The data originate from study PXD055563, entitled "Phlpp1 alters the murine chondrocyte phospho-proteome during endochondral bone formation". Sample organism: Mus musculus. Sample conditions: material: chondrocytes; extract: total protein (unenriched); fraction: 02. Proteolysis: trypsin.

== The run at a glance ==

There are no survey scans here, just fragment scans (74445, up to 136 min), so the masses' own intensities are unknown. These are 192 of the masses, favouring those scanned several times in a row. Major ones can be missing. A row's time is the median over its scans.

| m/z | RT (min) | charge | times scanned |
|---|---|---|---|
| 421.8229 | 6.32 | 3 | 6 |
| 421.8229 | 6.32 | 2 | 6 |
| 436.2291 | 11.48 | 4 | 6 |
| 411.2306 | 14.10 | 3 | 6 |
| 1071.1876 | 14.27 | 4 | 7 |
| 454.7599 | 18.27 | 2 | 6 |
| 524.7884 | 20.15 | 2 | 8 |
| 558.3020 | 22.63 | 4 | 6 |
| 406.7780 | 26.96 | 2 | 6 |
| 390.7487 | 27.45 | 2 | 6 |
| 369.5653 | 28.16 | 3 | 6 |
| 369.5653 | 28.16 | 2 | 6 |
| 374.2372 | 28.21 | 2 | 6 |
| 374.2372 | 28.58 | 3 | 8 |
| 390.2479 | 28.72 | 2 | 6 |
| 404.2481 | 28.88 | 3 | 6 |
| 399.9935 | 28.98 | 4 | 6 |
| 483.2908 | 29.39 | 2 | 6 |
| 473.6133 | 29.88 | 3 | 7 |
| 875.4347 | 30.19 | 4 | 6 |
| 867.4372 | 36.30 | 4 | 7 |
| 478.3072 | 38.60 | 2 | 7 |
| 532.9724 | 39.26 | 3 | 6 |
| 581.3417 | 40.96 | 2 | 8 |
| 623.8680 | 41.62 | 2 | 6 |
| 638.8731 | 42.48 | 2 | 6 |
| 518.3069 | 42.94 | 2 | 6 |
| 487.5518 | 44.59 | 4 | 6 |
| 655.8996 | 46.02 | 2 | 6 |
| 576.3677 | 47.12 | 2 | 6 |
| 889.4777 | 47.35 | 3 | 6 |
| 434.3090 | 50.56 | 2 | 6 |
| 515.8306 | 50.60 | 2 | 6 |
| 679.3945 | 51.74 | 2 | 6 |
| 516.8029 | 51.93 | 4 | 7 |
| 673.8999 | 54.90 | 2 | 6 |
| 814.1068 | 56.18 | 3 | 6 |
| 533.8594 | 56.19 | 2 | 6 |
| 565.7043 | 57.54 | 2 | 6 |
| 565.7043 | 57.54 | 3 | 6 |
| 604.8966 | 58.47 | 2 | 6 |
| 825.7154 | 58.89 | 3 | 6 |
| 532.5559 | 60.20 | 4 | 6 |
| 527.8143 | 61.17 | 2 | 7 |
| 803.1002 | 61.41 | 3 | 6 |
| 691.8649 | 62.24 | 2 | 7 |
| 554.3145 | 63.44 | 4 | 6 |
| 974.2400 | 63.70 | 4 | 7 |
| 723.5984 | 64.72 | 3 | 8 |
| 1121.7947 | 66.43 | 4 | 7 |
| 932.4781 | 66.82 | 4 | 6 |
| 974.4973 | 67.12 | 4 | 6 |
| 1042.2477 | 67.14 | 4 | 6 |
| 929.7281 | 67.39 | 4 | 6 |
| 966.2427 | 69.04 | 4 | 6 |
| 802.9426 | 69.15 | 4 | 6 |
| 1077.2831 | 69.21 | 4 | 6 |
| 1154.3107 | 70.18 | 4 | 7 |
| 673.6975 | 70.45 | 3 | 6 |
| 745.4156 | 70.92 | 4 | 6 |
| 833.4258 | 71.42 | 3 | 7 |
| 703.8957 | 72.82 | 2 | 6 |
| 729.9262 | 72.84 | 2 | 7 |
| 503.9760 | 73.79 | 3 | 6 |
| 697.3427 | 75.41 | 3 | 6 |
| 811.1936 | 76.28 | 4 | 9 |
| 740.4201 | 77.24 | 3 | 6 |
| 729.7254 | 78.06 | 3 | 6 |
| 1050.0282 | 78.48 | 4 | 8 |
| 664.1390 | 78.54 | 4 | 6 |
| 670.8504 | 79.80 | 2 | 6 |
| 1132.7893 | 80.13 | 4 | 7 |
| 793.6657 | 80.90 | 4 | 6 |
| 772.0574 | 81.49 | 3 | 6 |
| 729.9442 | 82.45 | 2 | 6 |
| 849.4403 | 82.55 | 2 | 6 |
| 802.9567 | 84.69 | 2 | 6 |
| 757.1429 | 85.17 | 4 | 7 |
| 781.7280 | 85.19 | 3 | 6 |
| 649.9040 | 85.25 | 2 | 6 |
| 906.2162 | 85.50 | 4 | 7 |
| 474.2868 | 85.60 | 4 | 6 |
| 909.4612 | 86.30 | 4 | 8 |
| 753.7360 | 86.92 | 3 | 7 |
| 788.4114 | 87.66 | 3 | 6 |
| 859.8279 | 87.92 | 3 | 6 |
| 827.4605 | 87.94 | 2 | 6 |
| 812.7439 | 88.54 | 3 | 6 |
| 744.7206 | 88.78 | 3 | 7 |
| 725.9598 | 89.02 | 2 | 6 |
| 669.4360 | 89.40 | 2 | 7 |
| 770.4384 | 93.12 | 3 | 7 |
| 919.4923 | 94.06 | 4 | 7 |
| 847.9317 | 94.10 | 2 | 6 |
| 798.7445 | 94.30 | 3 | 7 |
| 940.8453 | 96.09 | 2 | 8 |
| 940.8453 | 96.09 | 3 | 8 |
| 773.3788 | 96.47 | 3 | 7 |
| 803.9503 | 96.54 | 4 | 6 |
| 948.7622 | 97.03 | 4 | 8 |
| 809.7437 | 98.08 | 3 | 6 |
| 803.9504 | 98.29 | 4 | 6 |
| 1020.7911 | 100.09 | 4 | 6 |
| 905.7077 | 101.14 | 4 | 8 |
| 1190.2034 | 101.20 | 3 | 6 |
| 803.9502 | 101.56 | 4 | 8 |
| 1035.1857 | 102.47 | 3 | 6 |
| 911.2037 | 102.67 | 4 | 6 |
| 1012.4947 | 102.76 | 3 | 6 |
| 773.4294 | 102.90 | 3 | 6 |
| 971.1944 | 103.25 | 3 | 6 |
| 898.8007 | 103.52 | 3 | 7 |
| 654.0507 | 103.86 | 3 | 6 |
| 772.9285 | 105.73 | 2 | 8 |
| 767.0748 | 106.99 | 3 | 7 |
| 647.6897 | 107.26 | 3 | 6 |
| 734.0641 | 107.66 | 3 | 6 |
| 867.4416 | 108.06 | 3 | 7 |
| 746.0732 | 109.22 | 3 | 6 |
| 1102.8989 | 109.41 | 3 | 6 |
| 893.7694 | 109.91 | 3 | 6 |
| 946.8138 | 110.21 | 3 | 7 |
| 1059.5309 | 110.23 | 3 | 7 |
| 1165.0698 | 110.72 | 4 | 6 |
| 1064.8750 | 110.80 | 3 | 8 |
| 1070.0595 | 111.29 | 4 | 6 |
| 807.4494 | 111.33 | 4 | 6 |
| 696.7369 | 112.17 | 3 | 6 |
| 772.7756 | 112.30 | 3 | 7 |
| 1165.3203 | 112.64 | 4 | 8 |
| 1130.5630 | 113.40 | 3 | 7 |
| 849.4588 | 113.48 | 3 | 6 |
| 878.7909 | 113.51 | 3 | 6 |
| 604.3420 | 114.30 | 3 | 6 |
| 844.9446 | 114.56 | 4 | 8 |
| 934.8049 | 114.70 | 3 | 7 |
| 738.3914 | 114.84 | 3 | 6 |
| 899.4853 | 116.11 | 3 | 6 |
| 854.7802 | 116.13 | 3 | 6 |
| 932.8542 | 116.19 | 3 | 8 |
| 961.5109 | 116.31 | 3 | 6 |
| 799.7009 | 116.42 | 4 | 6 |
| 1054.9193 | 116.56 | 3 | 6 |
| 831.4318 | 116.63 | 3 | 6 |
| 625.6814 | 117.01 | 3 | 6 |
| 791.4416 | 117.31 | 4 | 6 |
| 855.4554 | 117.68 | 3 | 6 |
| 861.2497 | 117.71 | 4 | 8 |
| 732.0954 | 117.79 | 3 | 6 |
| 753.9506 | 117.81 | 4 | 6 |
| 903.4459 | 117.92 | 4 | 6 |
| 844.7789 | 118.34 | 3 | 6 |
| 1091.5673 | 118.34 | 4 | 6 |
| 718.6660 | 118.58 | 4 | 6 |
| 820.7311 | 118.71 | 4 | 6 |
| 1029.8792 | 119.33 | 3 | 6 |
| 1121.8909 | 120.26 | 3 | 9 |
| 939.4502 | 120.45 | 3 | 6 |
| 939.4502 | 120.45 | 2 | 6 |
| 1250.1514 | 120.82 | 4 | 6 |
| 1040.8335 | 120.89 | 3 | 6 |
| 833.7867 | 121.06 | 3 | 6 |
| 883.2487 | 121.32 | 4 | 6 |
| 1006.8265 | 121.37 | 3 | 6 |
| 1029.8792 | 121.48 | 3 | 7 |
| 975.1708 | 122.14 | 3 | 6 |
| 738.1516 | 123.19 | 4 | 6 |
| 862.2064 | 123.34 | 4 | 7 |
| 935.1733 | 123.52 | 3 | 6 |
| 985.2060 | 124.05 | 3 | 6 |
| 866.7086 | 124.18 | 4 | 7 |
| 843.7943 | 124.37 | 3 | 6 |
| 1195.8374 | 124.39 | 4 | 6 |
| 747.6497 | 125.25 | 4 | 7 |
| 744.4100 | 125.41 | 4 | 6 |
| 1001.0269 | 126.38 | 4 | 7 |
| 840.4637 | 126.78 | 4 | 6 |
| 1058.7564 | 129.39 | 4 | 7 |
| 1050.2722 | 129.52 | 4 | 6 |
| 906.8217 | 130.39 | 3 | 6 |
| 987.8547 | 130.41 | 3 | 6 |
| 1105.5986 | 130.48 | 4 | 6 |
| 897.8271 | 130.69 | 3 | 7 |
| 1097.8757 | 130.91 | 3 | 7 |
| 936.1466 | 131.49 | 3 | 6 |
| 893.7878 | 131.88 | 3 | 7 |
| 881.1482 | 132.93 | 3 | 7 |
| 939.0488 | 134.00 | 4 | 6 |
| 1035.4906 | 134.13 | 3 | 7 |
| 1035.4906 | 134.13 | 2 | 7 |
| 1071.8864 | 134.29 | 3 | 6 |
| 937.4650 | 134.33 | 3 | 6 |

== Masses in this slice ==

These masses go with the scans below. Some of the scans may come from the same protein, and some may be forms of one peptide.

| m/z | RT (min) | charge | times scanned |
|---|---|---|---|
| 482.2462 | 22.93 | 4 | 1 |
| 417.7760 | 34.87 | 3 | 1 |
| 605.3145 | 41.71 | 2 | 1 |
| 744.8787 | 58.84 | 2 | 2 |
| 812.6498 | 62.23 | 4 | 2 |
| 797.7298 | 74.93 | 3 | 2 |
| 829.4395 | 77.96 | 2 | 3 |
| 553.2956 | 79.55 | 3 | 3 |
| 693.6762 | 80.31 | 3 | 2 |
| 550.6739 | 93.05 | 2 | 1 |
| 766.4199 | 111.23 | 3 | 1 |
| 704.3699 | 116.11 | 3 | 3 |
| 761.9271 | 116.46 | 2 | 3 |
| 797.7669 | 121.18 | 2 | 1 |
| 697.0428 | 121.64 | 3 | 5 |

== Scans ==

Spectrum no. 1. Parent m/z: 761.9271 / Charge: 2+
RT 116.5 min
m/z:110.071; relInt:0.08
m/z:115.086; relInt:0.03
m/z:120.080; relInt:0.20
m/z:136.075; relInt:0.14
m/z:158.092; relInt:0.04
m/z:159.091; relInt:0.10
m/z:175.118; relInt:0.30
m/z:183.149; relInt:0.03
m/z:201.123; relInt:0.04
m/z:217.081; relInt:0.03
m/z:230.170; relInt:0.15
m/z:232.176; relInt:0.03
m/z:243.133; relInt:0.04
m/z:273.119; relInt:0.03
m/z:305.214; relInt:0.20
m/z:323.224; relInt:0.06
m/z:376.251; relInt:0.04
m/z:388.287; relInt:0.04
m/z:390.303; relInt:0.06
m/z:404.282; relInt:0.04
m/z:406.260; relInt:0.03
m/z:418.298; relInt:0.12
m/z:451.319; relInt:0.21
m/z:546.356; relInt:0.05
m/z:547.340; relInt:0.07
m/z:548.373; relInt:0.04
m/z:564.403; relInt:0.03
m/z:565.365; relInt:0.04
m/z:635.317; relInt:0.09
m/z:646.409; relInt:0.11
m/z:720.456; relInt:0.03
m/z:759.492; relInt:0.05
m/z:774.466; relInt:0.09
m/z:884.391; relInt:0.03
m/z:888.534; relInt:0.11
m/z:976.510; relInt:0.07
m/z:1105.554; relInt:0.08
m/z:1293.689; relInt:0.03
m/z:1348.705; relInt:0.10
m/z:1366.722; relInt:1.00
Explained peaks:
y1+ +R: 175.118
y5+: 635.317
y8+ +VIE: 976.510
y9+ +E: 1105.554
b1+ +(+304.21)-I: 418.298
b2+ +E: 547.340
b3+ +V: 646.409
b4+ +I: 759.492
b5+ +E: 888.534
y1-NH3+: 158.092
y2-NH3+: 273.119
a1+: 390.303
intact tag: 305.214
Shortlist:
- (+304.21)-IEVIEIMTDR | 99%

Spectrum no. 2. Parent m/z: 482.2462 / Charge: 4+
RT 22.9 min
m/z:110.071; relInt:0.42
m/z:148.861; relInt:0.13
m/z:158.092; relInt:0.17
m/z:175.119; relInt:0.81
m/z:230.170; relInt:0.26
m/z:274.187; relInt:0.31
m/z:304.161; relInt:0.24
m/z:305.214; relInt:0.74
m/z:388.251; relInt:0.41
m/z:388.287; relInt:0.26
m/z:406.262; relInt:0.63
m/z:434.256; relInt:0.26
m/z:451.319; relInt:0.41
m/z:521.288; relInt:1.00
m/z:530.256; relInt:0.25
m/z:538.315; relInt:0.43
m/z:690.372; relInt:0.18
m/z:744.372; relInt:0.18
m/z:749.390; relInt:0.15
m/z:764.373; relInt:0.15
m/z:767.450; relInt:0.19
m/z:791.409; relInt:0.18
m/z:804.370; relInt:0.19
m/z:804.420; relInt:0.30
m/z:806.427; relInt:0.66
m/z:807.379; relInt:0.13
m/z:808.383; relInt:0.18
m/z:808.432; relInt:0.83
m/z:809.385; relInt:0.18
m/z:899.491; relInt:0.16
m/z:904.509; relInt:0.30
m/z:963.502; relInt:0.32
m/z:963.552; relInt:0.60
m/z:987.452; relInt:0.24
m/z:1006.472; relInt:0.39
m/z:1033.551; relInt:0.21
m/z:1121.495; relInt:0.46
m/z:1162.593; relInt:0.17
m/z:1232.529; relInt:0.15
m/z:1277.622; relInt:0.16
Explained peaks:
y1+ +K(+304.21): 451.319
y3+ +C(+57.02)R: 767.450
y4+ +H: 904.509
y5+ +E: 1033.551
y6+ +E: 1162.593
y7+ +D: 1277.622
b1+ +(+304.21)-T: 406.262
b2+ +D: 521.288
b4+ +QD: 764.373
immonium H: 110.071
intact tag: 305.214
Shortlist:
- (+304.21)-TDQDEEHC(+57.02)RK(+304.21) | 99%

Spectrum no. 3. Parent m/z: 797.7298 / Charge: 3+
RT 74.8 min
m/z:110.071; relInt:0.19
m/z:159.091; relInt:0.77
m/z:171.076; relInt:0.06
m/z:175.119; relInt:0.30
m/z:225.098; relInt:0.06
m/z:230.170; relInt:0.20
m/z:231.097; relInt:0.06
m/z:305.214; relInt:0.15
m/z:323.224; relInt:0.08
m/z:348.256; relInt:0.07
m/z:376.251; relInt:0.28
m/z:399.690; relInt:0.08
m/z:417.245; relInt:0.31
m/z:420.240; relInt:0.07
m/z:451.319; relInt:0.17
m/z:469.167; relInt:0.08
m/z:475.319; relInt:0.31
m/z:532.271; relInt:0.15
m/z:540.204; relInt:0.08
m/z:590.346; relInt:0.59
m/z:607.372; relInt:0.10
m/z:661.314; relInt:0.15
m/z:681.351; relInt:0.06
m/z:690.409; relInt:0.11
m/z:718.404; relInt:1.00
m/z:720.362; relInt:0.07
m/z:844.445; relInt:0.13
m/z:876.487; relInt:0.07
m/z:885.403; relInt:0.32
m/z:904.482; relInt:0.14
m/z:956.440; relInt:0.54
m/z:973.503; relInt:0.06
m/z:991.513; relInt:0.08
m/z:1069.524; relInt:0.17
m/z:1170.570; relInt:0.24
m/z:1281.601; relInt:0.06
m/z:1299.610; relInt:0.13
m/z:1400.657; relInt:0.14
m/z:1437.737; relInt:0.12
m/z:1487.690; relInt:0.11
Explained peaks:
y1+ +R: 175.119
y3+ +IE: 417.245
y4+ +D: 532.271
y5+ +E: 661.314
y6++ +H: 399.690
y7+ +S: 885.403
y8+ +A: 956.440
y9+ +I: 1069.524
y10+ +T: 1170.570
y11+ +E: 1299.610
y12+ +T: 1400.657
y13+ +S: 1487.690
b1+ +(+304.21)-A: 376.251
b2+ +V: 475.319
b3+ +D: 590.346
b4+ +Q: 718.404
b5+ +W: 904.482
b6+ +S: 991.513
y11-H2O+: 1281.601
b6-H2O+: 973.503
a1+: 348.256
a4+: 690.409
a5+: 876.487
int. SH: 225.098
int. TE: 231.097
int. SHED: 469.167
immonium H: 110.071
immonium W: 159.091
intact tag: 305.214
Shortlist:
- (+304.21)-AVDQWSTETIASHEDIER | 99%

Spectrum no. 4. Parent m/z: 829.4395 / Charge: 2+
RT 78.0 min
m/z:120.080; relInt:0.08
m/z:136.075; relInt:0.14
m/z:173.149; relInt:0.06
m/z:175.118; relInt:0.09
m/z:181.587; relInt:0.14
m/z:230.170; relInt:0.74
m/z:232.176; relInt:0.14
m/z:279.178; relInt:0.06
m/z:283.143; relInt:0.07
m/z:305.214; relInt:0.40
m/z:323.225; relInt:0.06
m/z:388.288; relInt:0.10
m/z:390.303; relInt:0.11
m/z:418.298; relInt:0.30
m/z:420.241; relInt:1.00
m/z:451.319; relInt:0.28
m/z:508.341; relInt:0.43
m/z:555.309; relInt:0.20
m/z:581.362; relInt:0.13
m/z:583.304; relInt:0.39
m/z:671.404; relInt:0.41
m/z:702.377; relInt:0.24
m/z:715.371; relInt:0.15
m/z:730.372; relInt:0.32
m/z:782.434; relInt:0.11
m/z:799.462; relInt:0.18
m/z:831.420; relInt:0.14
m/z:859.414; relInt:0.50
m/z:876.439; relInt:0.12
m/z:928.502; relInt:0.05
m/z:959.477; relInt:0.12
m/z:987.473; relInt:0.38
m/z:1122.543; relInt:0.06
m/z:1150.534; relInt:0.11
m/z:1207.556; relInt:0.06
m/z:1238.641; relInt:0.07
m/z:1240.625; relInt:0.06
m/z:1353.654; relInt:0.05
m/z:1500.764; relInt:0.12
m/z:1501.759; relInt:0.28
Explained peaks:
y1+ +K(+304.21): 451.319
y2+ +G: 508.341
y3+ +Y: 671.404
y4+ +Q: 799.462
y5+ +E: 928.502
y7+ +YF: 1238.641
b1+ +(+304.21)-D: 420.241
b2+ +Y: 583.304
b3+ +F: 730.372
b4+ +E: 859.414
b5+ +Q: 987.473
b6+ +Y: 1150.534
b7+ +G: 1207.556
y4-NH3+: 782.434
a2+: 555.309
a3+: 702.377
a4+: 831.420
a5+: 959.477
a6+: 1122.543
immonium F: 120.080
immonium Y: 136.075
intact tag: 305.214
Shortlist:
- (+304.21)-DYFEQYGK(+304.21) | 99%

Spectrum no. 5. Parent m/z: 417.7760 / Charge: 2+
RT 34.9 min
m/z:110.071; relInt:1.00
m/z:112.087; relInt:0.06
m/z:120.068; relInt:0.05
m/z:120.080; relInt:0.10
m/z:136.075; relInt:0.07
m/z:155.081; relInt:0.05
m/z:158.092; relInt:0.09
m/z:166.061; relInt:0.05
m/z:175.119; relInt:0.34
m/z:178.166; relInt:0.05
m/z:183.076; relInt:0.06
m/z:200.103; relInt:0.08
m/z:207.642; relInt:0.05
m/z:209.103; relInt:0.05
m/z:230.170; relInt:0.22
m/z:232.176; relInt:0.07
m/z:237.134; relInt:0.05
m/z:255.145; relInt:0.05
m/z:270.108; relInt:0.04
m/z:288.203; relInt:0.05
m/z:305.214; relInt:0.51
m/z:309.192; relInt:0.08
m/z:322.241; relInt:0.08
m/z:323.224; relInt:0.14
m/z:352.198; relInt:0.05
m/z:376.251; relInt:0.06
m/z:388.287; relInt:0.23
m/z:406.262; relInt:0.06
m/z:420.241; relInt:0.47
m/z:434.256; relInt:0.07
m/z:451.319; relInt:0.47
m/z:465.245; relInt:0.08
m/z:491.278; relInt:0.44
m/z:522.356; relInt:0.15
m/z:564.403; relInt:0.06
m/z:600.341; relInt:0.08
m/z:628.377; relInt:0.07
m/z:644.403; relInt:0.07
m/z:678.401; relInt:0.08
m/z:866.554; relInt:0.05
Explained peaks: no assignments
Shortlist: unassigned

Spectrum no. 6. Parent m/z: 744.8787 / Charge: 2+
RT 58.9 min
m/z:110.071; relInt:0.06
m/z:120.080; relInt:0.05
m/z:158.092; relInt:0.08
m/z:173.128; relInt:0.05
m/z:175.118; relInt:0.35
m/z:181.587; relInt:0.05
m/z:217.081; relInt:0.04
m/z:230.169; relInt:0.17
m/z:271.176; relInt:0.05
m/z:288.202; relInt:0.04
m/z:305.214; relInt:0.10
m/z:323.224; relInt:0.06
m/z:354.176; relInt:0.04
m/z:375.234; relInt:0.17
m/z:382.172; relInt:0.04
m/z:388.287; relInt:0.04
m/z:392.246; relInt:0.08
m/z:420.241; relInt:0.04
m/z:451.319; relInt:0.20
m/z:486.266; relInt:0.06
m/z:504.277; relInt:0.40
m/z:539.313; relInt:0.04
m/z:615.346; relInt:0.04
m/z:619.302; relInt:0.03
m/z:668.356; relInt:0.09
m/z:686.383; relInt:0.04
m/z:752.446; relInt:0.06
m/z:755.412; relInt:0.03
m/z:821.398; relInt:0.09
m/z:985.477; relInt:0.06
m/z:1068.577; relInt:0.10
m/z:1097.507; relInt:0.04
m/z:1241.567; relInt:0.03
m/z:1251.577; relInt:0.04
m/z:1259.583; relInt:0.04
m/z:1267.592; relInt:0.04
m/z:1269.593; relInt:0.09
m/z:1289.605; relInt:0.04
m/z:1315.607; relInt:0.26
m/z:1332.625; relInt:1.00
Explained peaks:
y1+ +R: 175.118
y2+ +L: 288.202
y3+ +S: 375.234
y4+ +E: 504.277
y5+ +D: 619.302
y7+ +TT: 821.398
y9+ +FE: 1097.507
b1+ +(+304.21)-S: 392.246
b2+ +F: 539.313
b3+ +E: 668.356
b6+ +TTD: 985.477
y1-NH3+: 158.092
y2-NH3+: 271.176
y4-H2O+: 486.266
immonium F: 120.080
intact tag: 305.214
Shortlist:
- (+304.21)-SFETTDESLR | 99%

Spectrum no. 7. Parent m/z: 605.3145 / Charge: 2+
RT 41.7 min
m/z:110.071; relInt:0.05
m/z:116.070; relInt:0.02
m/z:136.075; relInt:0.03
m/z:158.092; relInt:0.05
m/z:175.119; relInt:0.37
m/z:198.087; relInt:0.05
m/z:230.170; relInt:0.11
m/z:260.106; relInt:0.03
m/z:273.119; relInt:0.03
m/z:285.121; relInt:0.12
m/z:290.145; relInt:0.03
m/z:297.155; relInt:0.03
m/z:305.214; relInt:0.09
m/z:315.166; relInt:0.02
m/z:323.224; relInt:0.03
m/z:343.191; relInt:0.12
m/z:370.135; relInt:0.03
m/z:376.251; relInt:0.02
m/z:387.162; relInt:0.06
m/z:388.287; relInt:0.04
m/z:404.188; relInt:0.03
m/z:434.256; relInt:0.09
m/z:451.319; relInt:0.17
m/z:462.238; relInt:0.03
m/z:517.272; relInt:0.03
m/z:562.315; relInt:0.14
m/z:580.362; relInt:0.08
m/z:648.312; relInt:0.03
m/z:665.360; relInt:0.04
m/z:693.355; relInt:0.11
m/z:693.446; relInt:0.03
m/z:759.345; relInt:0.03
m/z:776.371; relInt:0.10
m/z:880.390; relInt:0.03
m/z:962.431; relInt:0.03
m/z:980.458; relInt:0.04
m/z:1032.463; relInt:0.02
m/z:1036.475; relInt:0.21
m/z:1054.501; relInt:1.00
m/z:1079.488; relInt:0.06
Explained peaks:
y1+ +R: 175.119
y2+ +D: 290.145
y3+ +N: 404.188
y4+ +I: 517.272
y5+ +M: 648.312
y6+ +Q: 776.371
b1+ +(+304.21)-E: 434.256
b2+ +Q: 562.315
b3+ +M: 693.355
y1-NH3+: 158.092
y2-NH3+: 273.119
y3-NH3+: 387.162
y6-NH3+: 759.345
a3+: 665.360
intact tag: 305.214
Shortlist:
- (+304.21)-EQMINDR | 99%

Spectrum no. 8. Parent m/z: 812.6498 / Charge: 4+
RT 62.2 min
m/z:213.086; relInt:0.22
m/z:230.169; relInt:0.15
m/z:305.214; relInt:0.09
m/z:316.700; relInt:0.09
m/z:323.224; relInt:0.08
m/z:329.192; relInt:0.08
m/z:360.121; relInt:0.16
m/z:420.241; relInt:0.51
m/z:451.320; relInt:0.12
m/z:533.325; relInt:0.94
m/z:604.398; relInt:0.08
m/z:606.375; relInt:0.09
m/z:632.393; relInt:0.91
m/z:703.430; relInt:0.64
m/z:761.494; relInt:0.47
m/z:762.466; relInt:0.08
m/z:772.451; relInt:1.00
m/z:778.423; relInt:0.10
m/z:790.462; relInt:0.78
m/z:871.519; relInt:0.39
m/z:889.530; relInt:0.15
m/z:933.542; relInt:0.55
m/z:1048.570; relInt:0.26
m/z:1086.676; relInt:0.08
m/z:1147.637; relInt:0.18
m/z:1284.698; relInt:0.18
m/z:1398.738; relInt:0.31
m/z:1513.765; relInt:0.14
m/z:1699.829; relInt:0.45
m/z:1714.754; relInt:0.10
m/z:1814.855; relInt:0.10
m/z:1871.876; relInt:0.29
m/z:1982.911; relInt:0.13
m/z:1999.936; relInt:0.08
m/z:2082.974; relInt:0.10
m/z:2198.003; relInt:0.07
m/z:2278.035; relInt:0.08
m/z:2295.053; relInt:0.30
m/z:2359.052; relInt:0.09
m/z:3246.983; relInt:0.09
Explained peaks:
y3+ +GPR: 329.192
y4+ +K(+304.21): 761.494
y6+ +GD: 933.542
y7+ +D: 1048.570
y8+ +V: 1147.637
y9+ +H: 1284.698
y10+ +N: 1398.738
y11+ +D: 1513.765
y13+ +GE: 1699.829
y14+ +D: 1814.855
y15+ +G: 1871.876
y16+ +Q: 1999.936
y19+ +PDM(+15.99): 2359.052
b1+ +(+304.21)-D: 420.241
b2+ +L: 533.325
b3+ +V: 632.393
b4+ +A: 703.430
b5+ +S: 790.462
b6+ +V: 889.530
y16-NH3+: 1982.911
y17-CH4SO+: 2082.974
y18-CH4SO+: 2198.003
y19-CH4SO+: 2295.053
b5-H2O+: 772.451
b6-H2O+: 871.519
a3+: 604.398
a5+: 762.466
int. PD: 213.086
int. PDM(+15.99): 360.121
intact tag: 305.214
Shortlist:
- (+304.21)-DLVASVPDM(+15.99)QGDGEDNHVDGDK(+304.21)GPR | 99%

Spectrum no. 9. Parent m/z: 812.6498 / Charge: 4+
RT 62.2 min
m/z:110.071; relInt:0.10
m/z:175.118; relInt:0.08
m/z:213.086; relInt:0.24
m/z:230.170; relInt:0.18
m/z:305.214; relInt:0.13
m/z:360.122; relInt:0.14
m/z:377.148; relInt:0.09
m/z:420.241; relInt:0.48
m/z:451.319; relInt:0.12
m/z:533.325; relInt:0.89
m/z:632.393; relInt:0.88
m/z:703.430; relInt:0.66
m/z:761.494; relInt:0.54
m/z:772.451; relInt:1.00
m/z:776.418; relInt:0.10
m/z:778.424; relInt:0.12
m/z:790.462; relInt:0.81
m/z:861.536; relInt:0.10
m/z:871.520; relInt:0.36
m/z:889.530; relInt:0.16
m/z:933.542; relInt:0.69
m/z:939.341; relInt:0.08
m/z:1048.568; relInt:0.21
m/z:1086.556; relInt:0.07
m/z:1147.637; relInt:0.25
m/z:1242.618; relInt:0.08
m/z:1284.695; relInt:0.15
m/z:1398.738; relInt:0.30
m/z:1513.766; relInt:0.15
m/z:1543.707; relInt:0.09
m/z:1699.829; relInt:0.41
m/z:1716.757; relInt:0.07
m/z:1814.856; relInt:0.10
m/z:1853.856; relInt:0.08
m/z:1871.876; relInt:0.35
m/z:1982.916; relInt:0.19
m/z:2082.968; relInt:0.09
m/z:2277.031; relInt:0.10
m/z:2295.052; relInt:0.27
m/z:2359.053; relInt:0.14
The same precursor as scan 8 and at about the same time. Shared peaks include that scan's y8+, y9+, y10+, y11+, y13+, y14+, y15+ and y19+.
Explained peaks:
y1+ +R: 175.118
y4+ +K(+304.21)GP: 761.494
y6+ +GD: 933.542
y7+ +D: 1048.568
y8+ +V: 1147.637
y9+ +H: 1284.695
y10+ +N: 1398.738
y11+ +D: 1513.766
y13+ +GE: 1699.829
y14+ +D: 1814.856
y15+ +G: 1871.876
y19+: 2359.053
b1+ +(+304.21)-D: 420.241
b2+ +L: 533.325
b3+ +V: 632.393
b4+ +A: 703.430
b5+ +S: 790.462
b6+ +V: 889.530
y15-H2O+: 1853.856
y16-NH3+: 1982.916
y17-CH4SO+: 2082.968
y19-CH4SO+: 2295.052
b5-H2O+: 772.451
b6-H2O+: 871.520
a6+: 861.536
int. PD: 213.086
int. PDM(+15.99): 360.122
immonium H: 110.071
intact tag: 305.214
Shortlist:
- (+304.21)-DLVASVPDM(+15.99)QGDGEDNHVDGDK(+304.21)GPR | 99%

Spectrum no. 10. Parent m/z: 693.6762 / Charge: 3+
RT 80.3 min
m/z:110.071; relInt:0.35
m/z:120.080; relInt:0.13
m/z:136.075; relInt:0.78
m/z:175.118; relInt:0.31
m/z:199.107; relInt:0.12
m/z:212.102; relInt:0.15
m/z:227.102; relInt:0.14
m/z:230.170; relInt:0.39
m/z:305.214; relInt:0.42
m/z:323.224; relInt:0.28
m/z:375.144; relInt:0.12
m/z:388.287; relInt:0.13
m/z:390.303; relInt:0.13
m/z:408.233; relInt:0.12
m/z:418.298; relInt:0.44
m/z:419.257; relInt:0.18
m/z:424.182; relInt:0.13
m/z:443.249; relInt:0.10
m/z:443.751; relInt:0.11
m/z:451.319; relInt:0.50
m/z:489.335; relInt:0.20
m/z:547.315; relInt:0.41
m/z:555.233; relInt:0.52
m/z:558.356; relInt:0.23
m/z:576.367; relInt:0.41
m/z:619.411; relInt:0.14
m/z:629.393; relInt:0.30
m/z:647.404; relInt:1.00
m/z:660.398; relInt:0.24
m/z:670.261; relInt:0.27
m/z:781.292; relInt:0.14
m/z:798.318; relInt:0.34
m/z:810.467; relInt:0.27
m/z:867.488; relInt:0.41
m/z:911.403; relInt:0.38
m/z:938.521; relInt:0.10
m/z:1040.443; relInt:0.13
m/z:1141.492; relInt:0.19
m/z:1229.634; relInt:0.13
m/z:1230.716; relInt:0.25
Explained peaks:
y1+ +R: 175.118
y4+ +YC(+57.02)G: 555.233
y5+ +D: 670.261
y6+ +Q: 798.318
y7+ +L: 911.403
y8+ +E: 1040.443
y9+ +T: 1141.492
b1+ +(+304.21)-L: 418.298
b2+ +A: 489.335
b3+ +S: 576.367
b4+ +A: 647.404
b5+ +Y: 810.467
b6+ +G: 867.488
b7+ +A: 938.521
y3-NH3+: 375.144
y6-NH3+: 781.292
b3-H2O+: 558.356
b4-H2O+: 629.393
a1+: 390.303
a4+: 619.411
immonium Y: 136.075
intact tag: 305.214
Shortlist:
- (+304.21)-LASAYGATELQDYC(+57.02)GR | 99%

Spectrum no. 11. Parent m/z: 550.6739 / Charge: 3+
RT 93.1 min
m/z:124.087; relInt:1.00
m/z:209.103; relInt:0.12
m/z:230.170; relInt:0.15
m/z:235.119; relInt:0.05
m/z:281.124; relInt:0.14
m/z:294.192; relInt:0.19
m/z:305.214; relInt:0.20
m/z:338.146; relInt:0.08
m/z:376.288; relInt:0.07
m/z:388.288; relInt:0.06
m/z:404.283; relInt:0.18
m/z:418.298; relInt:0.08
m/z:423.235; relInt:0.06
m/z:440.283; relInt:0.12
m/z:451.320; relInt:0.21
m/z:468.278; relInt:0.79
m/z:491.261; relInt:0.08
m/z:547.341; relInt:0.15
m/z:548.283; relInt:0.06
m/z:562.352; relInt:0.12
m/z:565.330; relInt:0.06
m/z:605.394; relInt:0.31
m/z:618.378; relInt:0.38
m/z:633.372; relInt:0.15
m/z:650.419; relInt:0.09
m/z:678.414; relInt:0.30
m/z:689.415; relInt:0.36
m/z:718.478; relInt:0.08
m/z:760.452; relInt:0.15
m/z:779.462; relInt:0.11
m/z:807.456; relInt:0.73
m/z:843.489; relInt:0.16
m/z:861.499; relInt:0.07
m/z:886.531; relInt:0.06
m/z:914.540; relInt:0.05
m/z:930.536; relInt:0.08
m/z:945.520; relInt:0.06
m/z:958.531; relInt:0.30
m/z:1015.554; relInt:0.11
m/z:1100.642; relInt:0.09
Explained peaks:
y1+ +K(+304.21): 451.320
y3+ +AT(-18.01): 605.394
y4+ +L: 718.478
b1+ +(+304.21)-L: 418.298
b2+ +E: 547.341
b3+ +A: 618.378
b4+ +A: 689.415
b5+ +A: 760.452
b6+ +T: 861.499
y3-H2O++: 294.192
b6-H2O+: 843.489
intact tag: 305.214
Shortlist:
- (+304.21)-LEAAATALAT(-18.01)K(+304.21) | 90%

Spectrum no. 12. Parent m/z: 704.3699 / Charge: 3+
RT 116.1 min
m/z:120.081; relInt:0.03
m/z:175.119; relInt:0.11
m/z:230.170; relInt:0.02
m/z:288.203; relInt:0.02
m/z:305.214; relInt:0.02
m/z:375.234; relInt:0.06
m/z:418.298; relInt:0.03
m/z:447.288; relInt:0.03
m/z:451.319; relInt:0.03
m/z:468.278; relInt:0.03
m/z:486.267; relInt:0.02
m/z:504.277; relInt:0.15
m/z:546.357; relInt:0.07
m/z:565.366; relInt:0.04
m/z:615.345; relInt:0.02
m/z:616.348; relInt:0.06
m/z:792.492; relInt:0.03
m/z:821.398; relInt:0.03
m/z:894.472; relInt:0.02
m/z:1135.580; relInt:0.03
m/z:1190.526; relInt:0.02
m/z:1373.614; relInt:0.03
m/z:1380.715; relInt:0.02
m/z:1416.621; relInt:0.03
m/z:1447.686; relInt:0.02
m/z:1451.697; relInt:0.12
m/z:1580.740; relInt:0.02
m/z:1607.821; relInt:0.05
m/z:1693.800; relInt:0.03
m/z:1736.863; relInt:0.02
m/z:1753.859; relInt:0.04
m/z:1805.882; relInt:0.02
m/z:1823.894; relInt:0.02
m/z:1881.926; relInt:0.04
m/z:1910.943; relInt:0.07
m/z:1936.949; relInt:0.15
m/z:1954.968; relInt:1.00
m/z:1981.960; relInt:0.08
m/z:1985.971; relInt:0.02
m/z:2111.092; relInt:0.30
Against scan 6, the neutral mass is about 622.35 Da heavier. Shared peaks include that scan's y1+, y2+, y3+, y4+ and y7+. Shifted by that mass: scan 6's b6+ to 1607.821 (b12+ here).
Explained peaks:
y1+ +R: 175.119
y2+ +L: 288.203
y3+ +S: 375.234
y4+ +E: 504.277
y7+ +TTD: 821.398
y15+: 1693.800
b1+ +(+304.21)-L: 418.298
b2+ +F: 565.366
b5+ +IGG: 792.492
b12+: 1607.821
b13+ +E: 1736.863
b14+ +S: 1823.894
y4-H2O+: 486.267
y13-NH3+: 1416.621
b14-H2O+: 1805.882
prec+: 2111.092
immonium F: 120.081
intact tag: 305.214
Shortlist:
- (+304.21)-LFIGGLSFETTDESLR with a sodium ion in place of a proton (+21.982 Da); the site is not settled | 90%

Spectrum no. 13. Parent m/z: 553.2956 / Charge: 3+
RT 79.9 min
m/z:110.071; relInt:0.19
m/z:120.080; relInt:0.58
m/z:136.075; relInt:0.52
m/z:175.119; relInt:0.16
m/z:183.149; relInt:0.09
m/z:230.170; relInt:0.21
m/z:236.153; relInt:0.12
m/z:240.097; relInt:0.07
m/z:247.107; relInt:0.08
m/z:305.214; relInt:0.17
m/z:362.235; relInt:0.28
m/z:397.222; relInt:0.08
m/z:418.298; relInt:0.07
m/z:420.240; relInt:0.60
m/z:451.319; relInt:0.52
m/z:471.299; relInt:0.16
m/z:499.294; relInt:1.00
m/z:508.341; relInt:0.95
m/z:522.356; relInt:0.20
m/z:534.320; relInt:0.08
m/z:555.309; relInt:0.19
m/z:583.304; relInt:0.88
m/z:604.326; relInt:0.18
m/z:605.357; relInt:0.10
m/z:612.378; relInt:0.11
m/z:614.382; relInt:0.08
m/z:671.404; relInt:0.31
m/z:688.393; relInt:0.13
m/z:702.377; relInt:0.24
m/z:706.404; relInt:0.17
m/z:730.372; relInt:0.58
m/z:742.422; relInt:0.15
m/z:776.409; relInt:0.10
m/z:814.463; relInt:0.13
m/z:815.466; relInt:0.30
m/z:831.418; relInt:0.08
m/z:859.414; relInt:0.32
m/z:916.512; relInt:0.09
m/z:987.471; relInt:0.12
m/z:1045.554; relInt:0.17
Same neutral mass as scan 4, in a different charge state, but 2 min later. Shared peaks include scan 4's b1+, b2+, b3+, b4+, b5+, y1+, y2+ and y3+.
Explained peaks:
y1+ +K(+304.21): 451.319
y2+ +G: 508.341
y3+ +Y: 671.404
b1+ +(+304.21)-D: 420.240
b2+ +Y: 583.304
b3+ +F: 730.372
b4+ +E: 859.414
b5+ +Q: 987.471
a2+: 555.309
a3+: 702.377
a4+: 831.418
immonium F: 120.080
immonium Y: 136.075
intact tag: 305.214
Shortlist:
- (+304.21)-DYFEQYGK(+304.21) | 99%

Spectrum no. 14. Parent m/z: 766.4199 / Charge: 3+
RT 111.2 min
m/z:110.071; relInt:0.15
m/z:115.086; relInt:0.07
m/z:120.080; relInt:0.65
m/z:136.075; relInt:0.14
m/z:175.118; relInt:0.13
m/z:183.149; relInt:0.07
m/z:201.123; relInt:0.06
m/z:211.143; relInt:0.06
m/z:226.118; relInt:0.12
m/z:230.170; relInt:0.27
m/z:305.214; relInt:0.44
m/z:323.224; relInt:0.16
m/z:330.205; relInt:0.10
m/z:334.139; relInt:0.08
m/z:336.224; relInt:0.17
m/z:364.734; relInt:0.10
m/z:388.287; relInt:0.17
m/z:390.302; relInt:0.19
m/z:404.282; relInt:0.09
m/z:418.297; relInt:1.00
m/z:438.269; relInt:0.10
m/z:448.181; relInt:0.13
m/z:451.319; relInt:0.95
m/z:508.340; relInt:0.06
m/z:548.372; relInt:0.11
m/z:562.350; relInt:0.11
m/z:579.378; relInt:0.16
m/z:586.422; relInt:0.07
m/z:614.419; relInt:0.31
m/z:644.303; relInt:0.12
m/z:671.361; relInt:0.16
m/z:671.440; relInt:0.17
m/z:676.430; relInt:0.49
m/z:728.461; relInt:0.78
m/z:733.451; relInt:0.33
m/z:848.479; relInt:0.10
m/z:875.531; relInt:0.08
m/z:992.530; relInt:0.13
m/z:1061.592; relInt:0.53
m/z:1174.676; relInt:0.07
Explained peaks:
y1+ +K(+304.21): 451.319
y2+ +Q: 579.378
y3+ +P: 676.430
y4+ +G: 733.451
y5+ +N(+0.98): 848.479
y7+ +GS: 992.530
b1+ +(+304.21)-L: 418.297
b3+ +PV: 614.419
b4+ +G: 671.440
b5+ +G: 728.461
b6+ +F: 875.531
b8+ +AD: 1061.592
b9+ +L: 1174.676
y2-NH3+: 562.350
y3-NH3++: 330.205
a1+: 390.302
a3+: 586.422
int. PQ: 226.118
int. FAD: 334.139
immonium F: 120.080
intact tag: 305.214
Shortlist:
- (+304.21)-LPVGGFADLMGSN(+0.98)GPQK(+304.21) | 99%

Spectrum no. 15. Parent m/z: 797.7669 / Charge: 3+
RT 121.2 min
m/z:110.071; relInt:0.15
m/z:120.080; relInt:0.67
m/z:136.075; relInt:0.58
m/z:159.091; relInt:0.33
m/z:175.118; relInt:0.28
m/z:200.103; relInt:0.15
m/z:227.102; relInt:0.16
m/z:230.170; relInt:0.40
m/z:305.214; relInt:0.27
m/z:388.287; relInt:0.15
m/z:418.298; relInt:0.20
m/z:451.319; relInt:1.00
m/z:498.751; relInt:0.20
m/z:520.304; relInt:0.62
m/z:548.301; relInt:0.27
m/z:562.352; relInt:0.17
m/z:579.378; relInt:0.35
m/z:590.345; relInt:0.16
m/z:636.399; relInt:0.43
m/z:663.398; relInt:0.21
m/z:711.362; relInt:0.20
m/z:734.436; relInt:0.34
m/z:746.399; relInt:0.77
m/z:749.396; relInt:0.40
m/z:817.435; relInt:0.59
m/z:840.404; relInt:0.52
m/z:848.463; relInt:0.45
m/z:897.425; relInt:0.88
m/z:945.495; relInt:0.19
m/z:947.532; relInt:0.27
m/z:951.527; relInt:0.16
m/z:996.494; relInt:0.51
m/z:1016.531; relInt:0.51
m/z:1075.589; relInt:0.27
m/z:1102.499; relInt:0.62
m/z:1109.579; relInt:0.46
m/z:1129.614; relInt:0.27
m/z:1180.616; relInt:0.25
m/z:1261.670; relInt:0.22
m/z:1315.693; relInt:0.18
Explained peaks:
y1+ +R: 175.118
y7+: 749.396
y8+ +V: 848.463
y9+ +V: 947.532
y10+ +Q: 1075.589
y11+ +W: 1261.670
b2+ +(+304.21)-TN: 520.304
b4+ +PE: 746.399
b5+ +A: 817.435
b6+ +Q: 945.495
b7+ +A: 1016.531
b8+ +L: 1129.614
b9+ +W: 1315.693
immonium W: 159.091
intact tag: 305.214
Shortlist:
- (+304.21)-TNPEAQALWQVVGSSVIMR via the M+1 peak | 99%

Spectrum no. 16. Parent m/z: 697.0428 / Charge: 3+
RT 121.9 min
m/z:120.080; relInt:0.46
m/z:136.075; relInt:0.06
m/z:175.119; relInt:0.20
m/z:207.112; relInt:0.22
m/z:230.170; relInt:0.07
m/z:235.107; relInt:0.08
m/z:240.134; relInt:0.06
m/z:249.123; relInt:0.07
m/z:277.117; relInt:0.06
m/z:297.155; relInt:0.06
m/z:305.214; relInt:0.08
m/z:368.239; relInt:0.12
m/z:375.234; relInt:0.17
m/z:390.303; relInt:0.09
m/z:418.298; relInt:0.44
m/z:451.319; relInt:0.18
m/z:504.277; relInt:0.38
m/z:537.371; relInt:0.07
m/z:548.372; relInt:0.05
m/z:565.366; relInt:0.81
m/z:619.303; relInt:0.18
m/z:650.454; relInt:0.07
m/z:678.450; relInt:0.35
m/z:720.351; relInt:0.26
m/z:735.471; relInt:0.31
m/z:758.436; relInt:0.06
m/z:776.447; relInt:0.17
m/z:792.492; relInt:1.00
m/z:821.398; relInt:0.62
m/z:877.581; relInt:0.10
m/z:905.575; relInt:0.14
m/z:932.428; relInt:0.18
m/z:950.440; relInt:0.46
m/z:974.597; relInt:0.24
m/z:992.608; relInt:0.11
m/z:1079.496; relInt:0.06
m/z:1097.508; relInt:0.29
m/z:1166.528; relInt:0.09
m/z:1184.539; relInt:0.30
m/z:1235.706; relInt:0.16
Against scan 12, the neutral mass is about 21.98 Da lighter. Recurring here: that scan's b1+, b2+, b5+, y1+, y3+, y4+ and y7+.
Explained peaks:
y1+ +R: 175.119
y3+ +SL: 375.234
y4+ +E: 504.277
y5+ +D: 619.303
y6+ +T: 720.351
y7+ +T: 821.398
y8+ +E: 950.440
y9+ +F: 1097.508
y10+ +S: 1184.539
b1+ +(+304.21)-L: 418.298
b2+ +F: 565.366
b3+ +I: 678.450
b4+ +G: 735.471
b5+ +G: 792.492
b6+ +L: 905.575
b7+ +S: 992.608
y8-H2O+: 932.428
y9-H2O+: 1079.496
y10-H2O+: 1166.528
b7-H2O+: 974.597
a1+: 390.303
a2+: 537.371
a3+: 650.454
a6+: 877.581
int. SF-CO: 207.112
int. SF: 235.107
int. FE-CO: 249.123
int. FE: 277.117
immonium F: 120.080
intact tag: 305.214
Shortlist:
- (+304.21)-LFIGGLSFETTDESLR | 99%

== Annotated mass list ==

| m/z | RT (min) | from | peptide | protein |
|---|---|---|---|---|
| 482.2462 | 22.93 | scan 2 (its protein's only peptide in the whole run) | (+304.21)-TDQDEEHC(+57.02)RK(+304.21) | Adrm1 (rests on one peptide) |
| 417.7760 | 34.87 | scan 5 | unlabelled | - |
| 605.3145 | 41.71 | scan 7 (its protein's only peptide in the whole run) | (+304.21)-EQMINDR | Cdc26 (rests on one peptide) |
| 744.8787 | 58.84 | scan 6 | (+304.21)-SFETTDESLR | Hnrnpa1 |
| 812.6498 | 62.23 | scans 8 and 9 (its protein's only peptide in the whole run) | (+304.21)-DLVASVPDM(+15.99)QGDGEDNHVDGDK(+304.21)GPR | Drap1 (rests on one peptide) |
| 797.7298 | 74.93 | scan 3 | (+304.21)-AVDQWSTETIASHEDIER | Lgals3bp |
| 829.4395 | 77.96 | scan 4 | (+304.21)-DYFEQYGK(+304.21) | Hnrnpa1 |
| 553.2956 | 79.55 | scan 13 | (+304.21)-DYFEQYGK(+304.21) | Hnrnpa1 |
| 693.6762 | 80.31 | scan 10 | (+304.21)-LASAYGATELQDYC(+57.02)GR | Lgals3bp |
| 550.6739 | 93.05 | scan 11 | (+304.21)-LEAAATALAT(-18.01)K(+304.21) | Rpl4 |
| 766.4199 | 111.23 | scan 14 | (+304.21)-LPVGGFADLMGSN(+0.98)GPQK(+304.21) | Itch |
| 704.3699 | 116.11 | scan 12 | (+304.21)-LFIGGLSFETTDESLR with a sodium ion in place of a proton (+21.982 Da); the site is not settled | Hnrnpa1 |
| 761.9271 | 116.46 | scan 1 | (+304.21)-IEVIEIMTDR | Hnrnpa1 |
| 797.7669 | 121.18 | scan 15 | (+304.21)-TNPEAQALWQVVGSSVIMR via the M+1 peak | Lgals3bp |
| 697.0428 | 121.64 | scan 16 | (+304.21)-LFIGGLSFETTDESLR | Hnrnpa1 |

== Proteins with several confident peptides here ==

- Scans 1, 4, 6, 12, 13 and 16: 4 peptides of Heterogeneous nuclear ribonucleoprotein A1 (Hnrnpa1, P49312). These scans cover residues 16-31 and 123-140 of its 320 residues.
- Scans 3, 10 and 15: 3 peptides of Galectin-3-binding protein (Lgals3bp, Q07797). These scans cover residues 178-196, 230-245 and 324-341 of its 577 residues.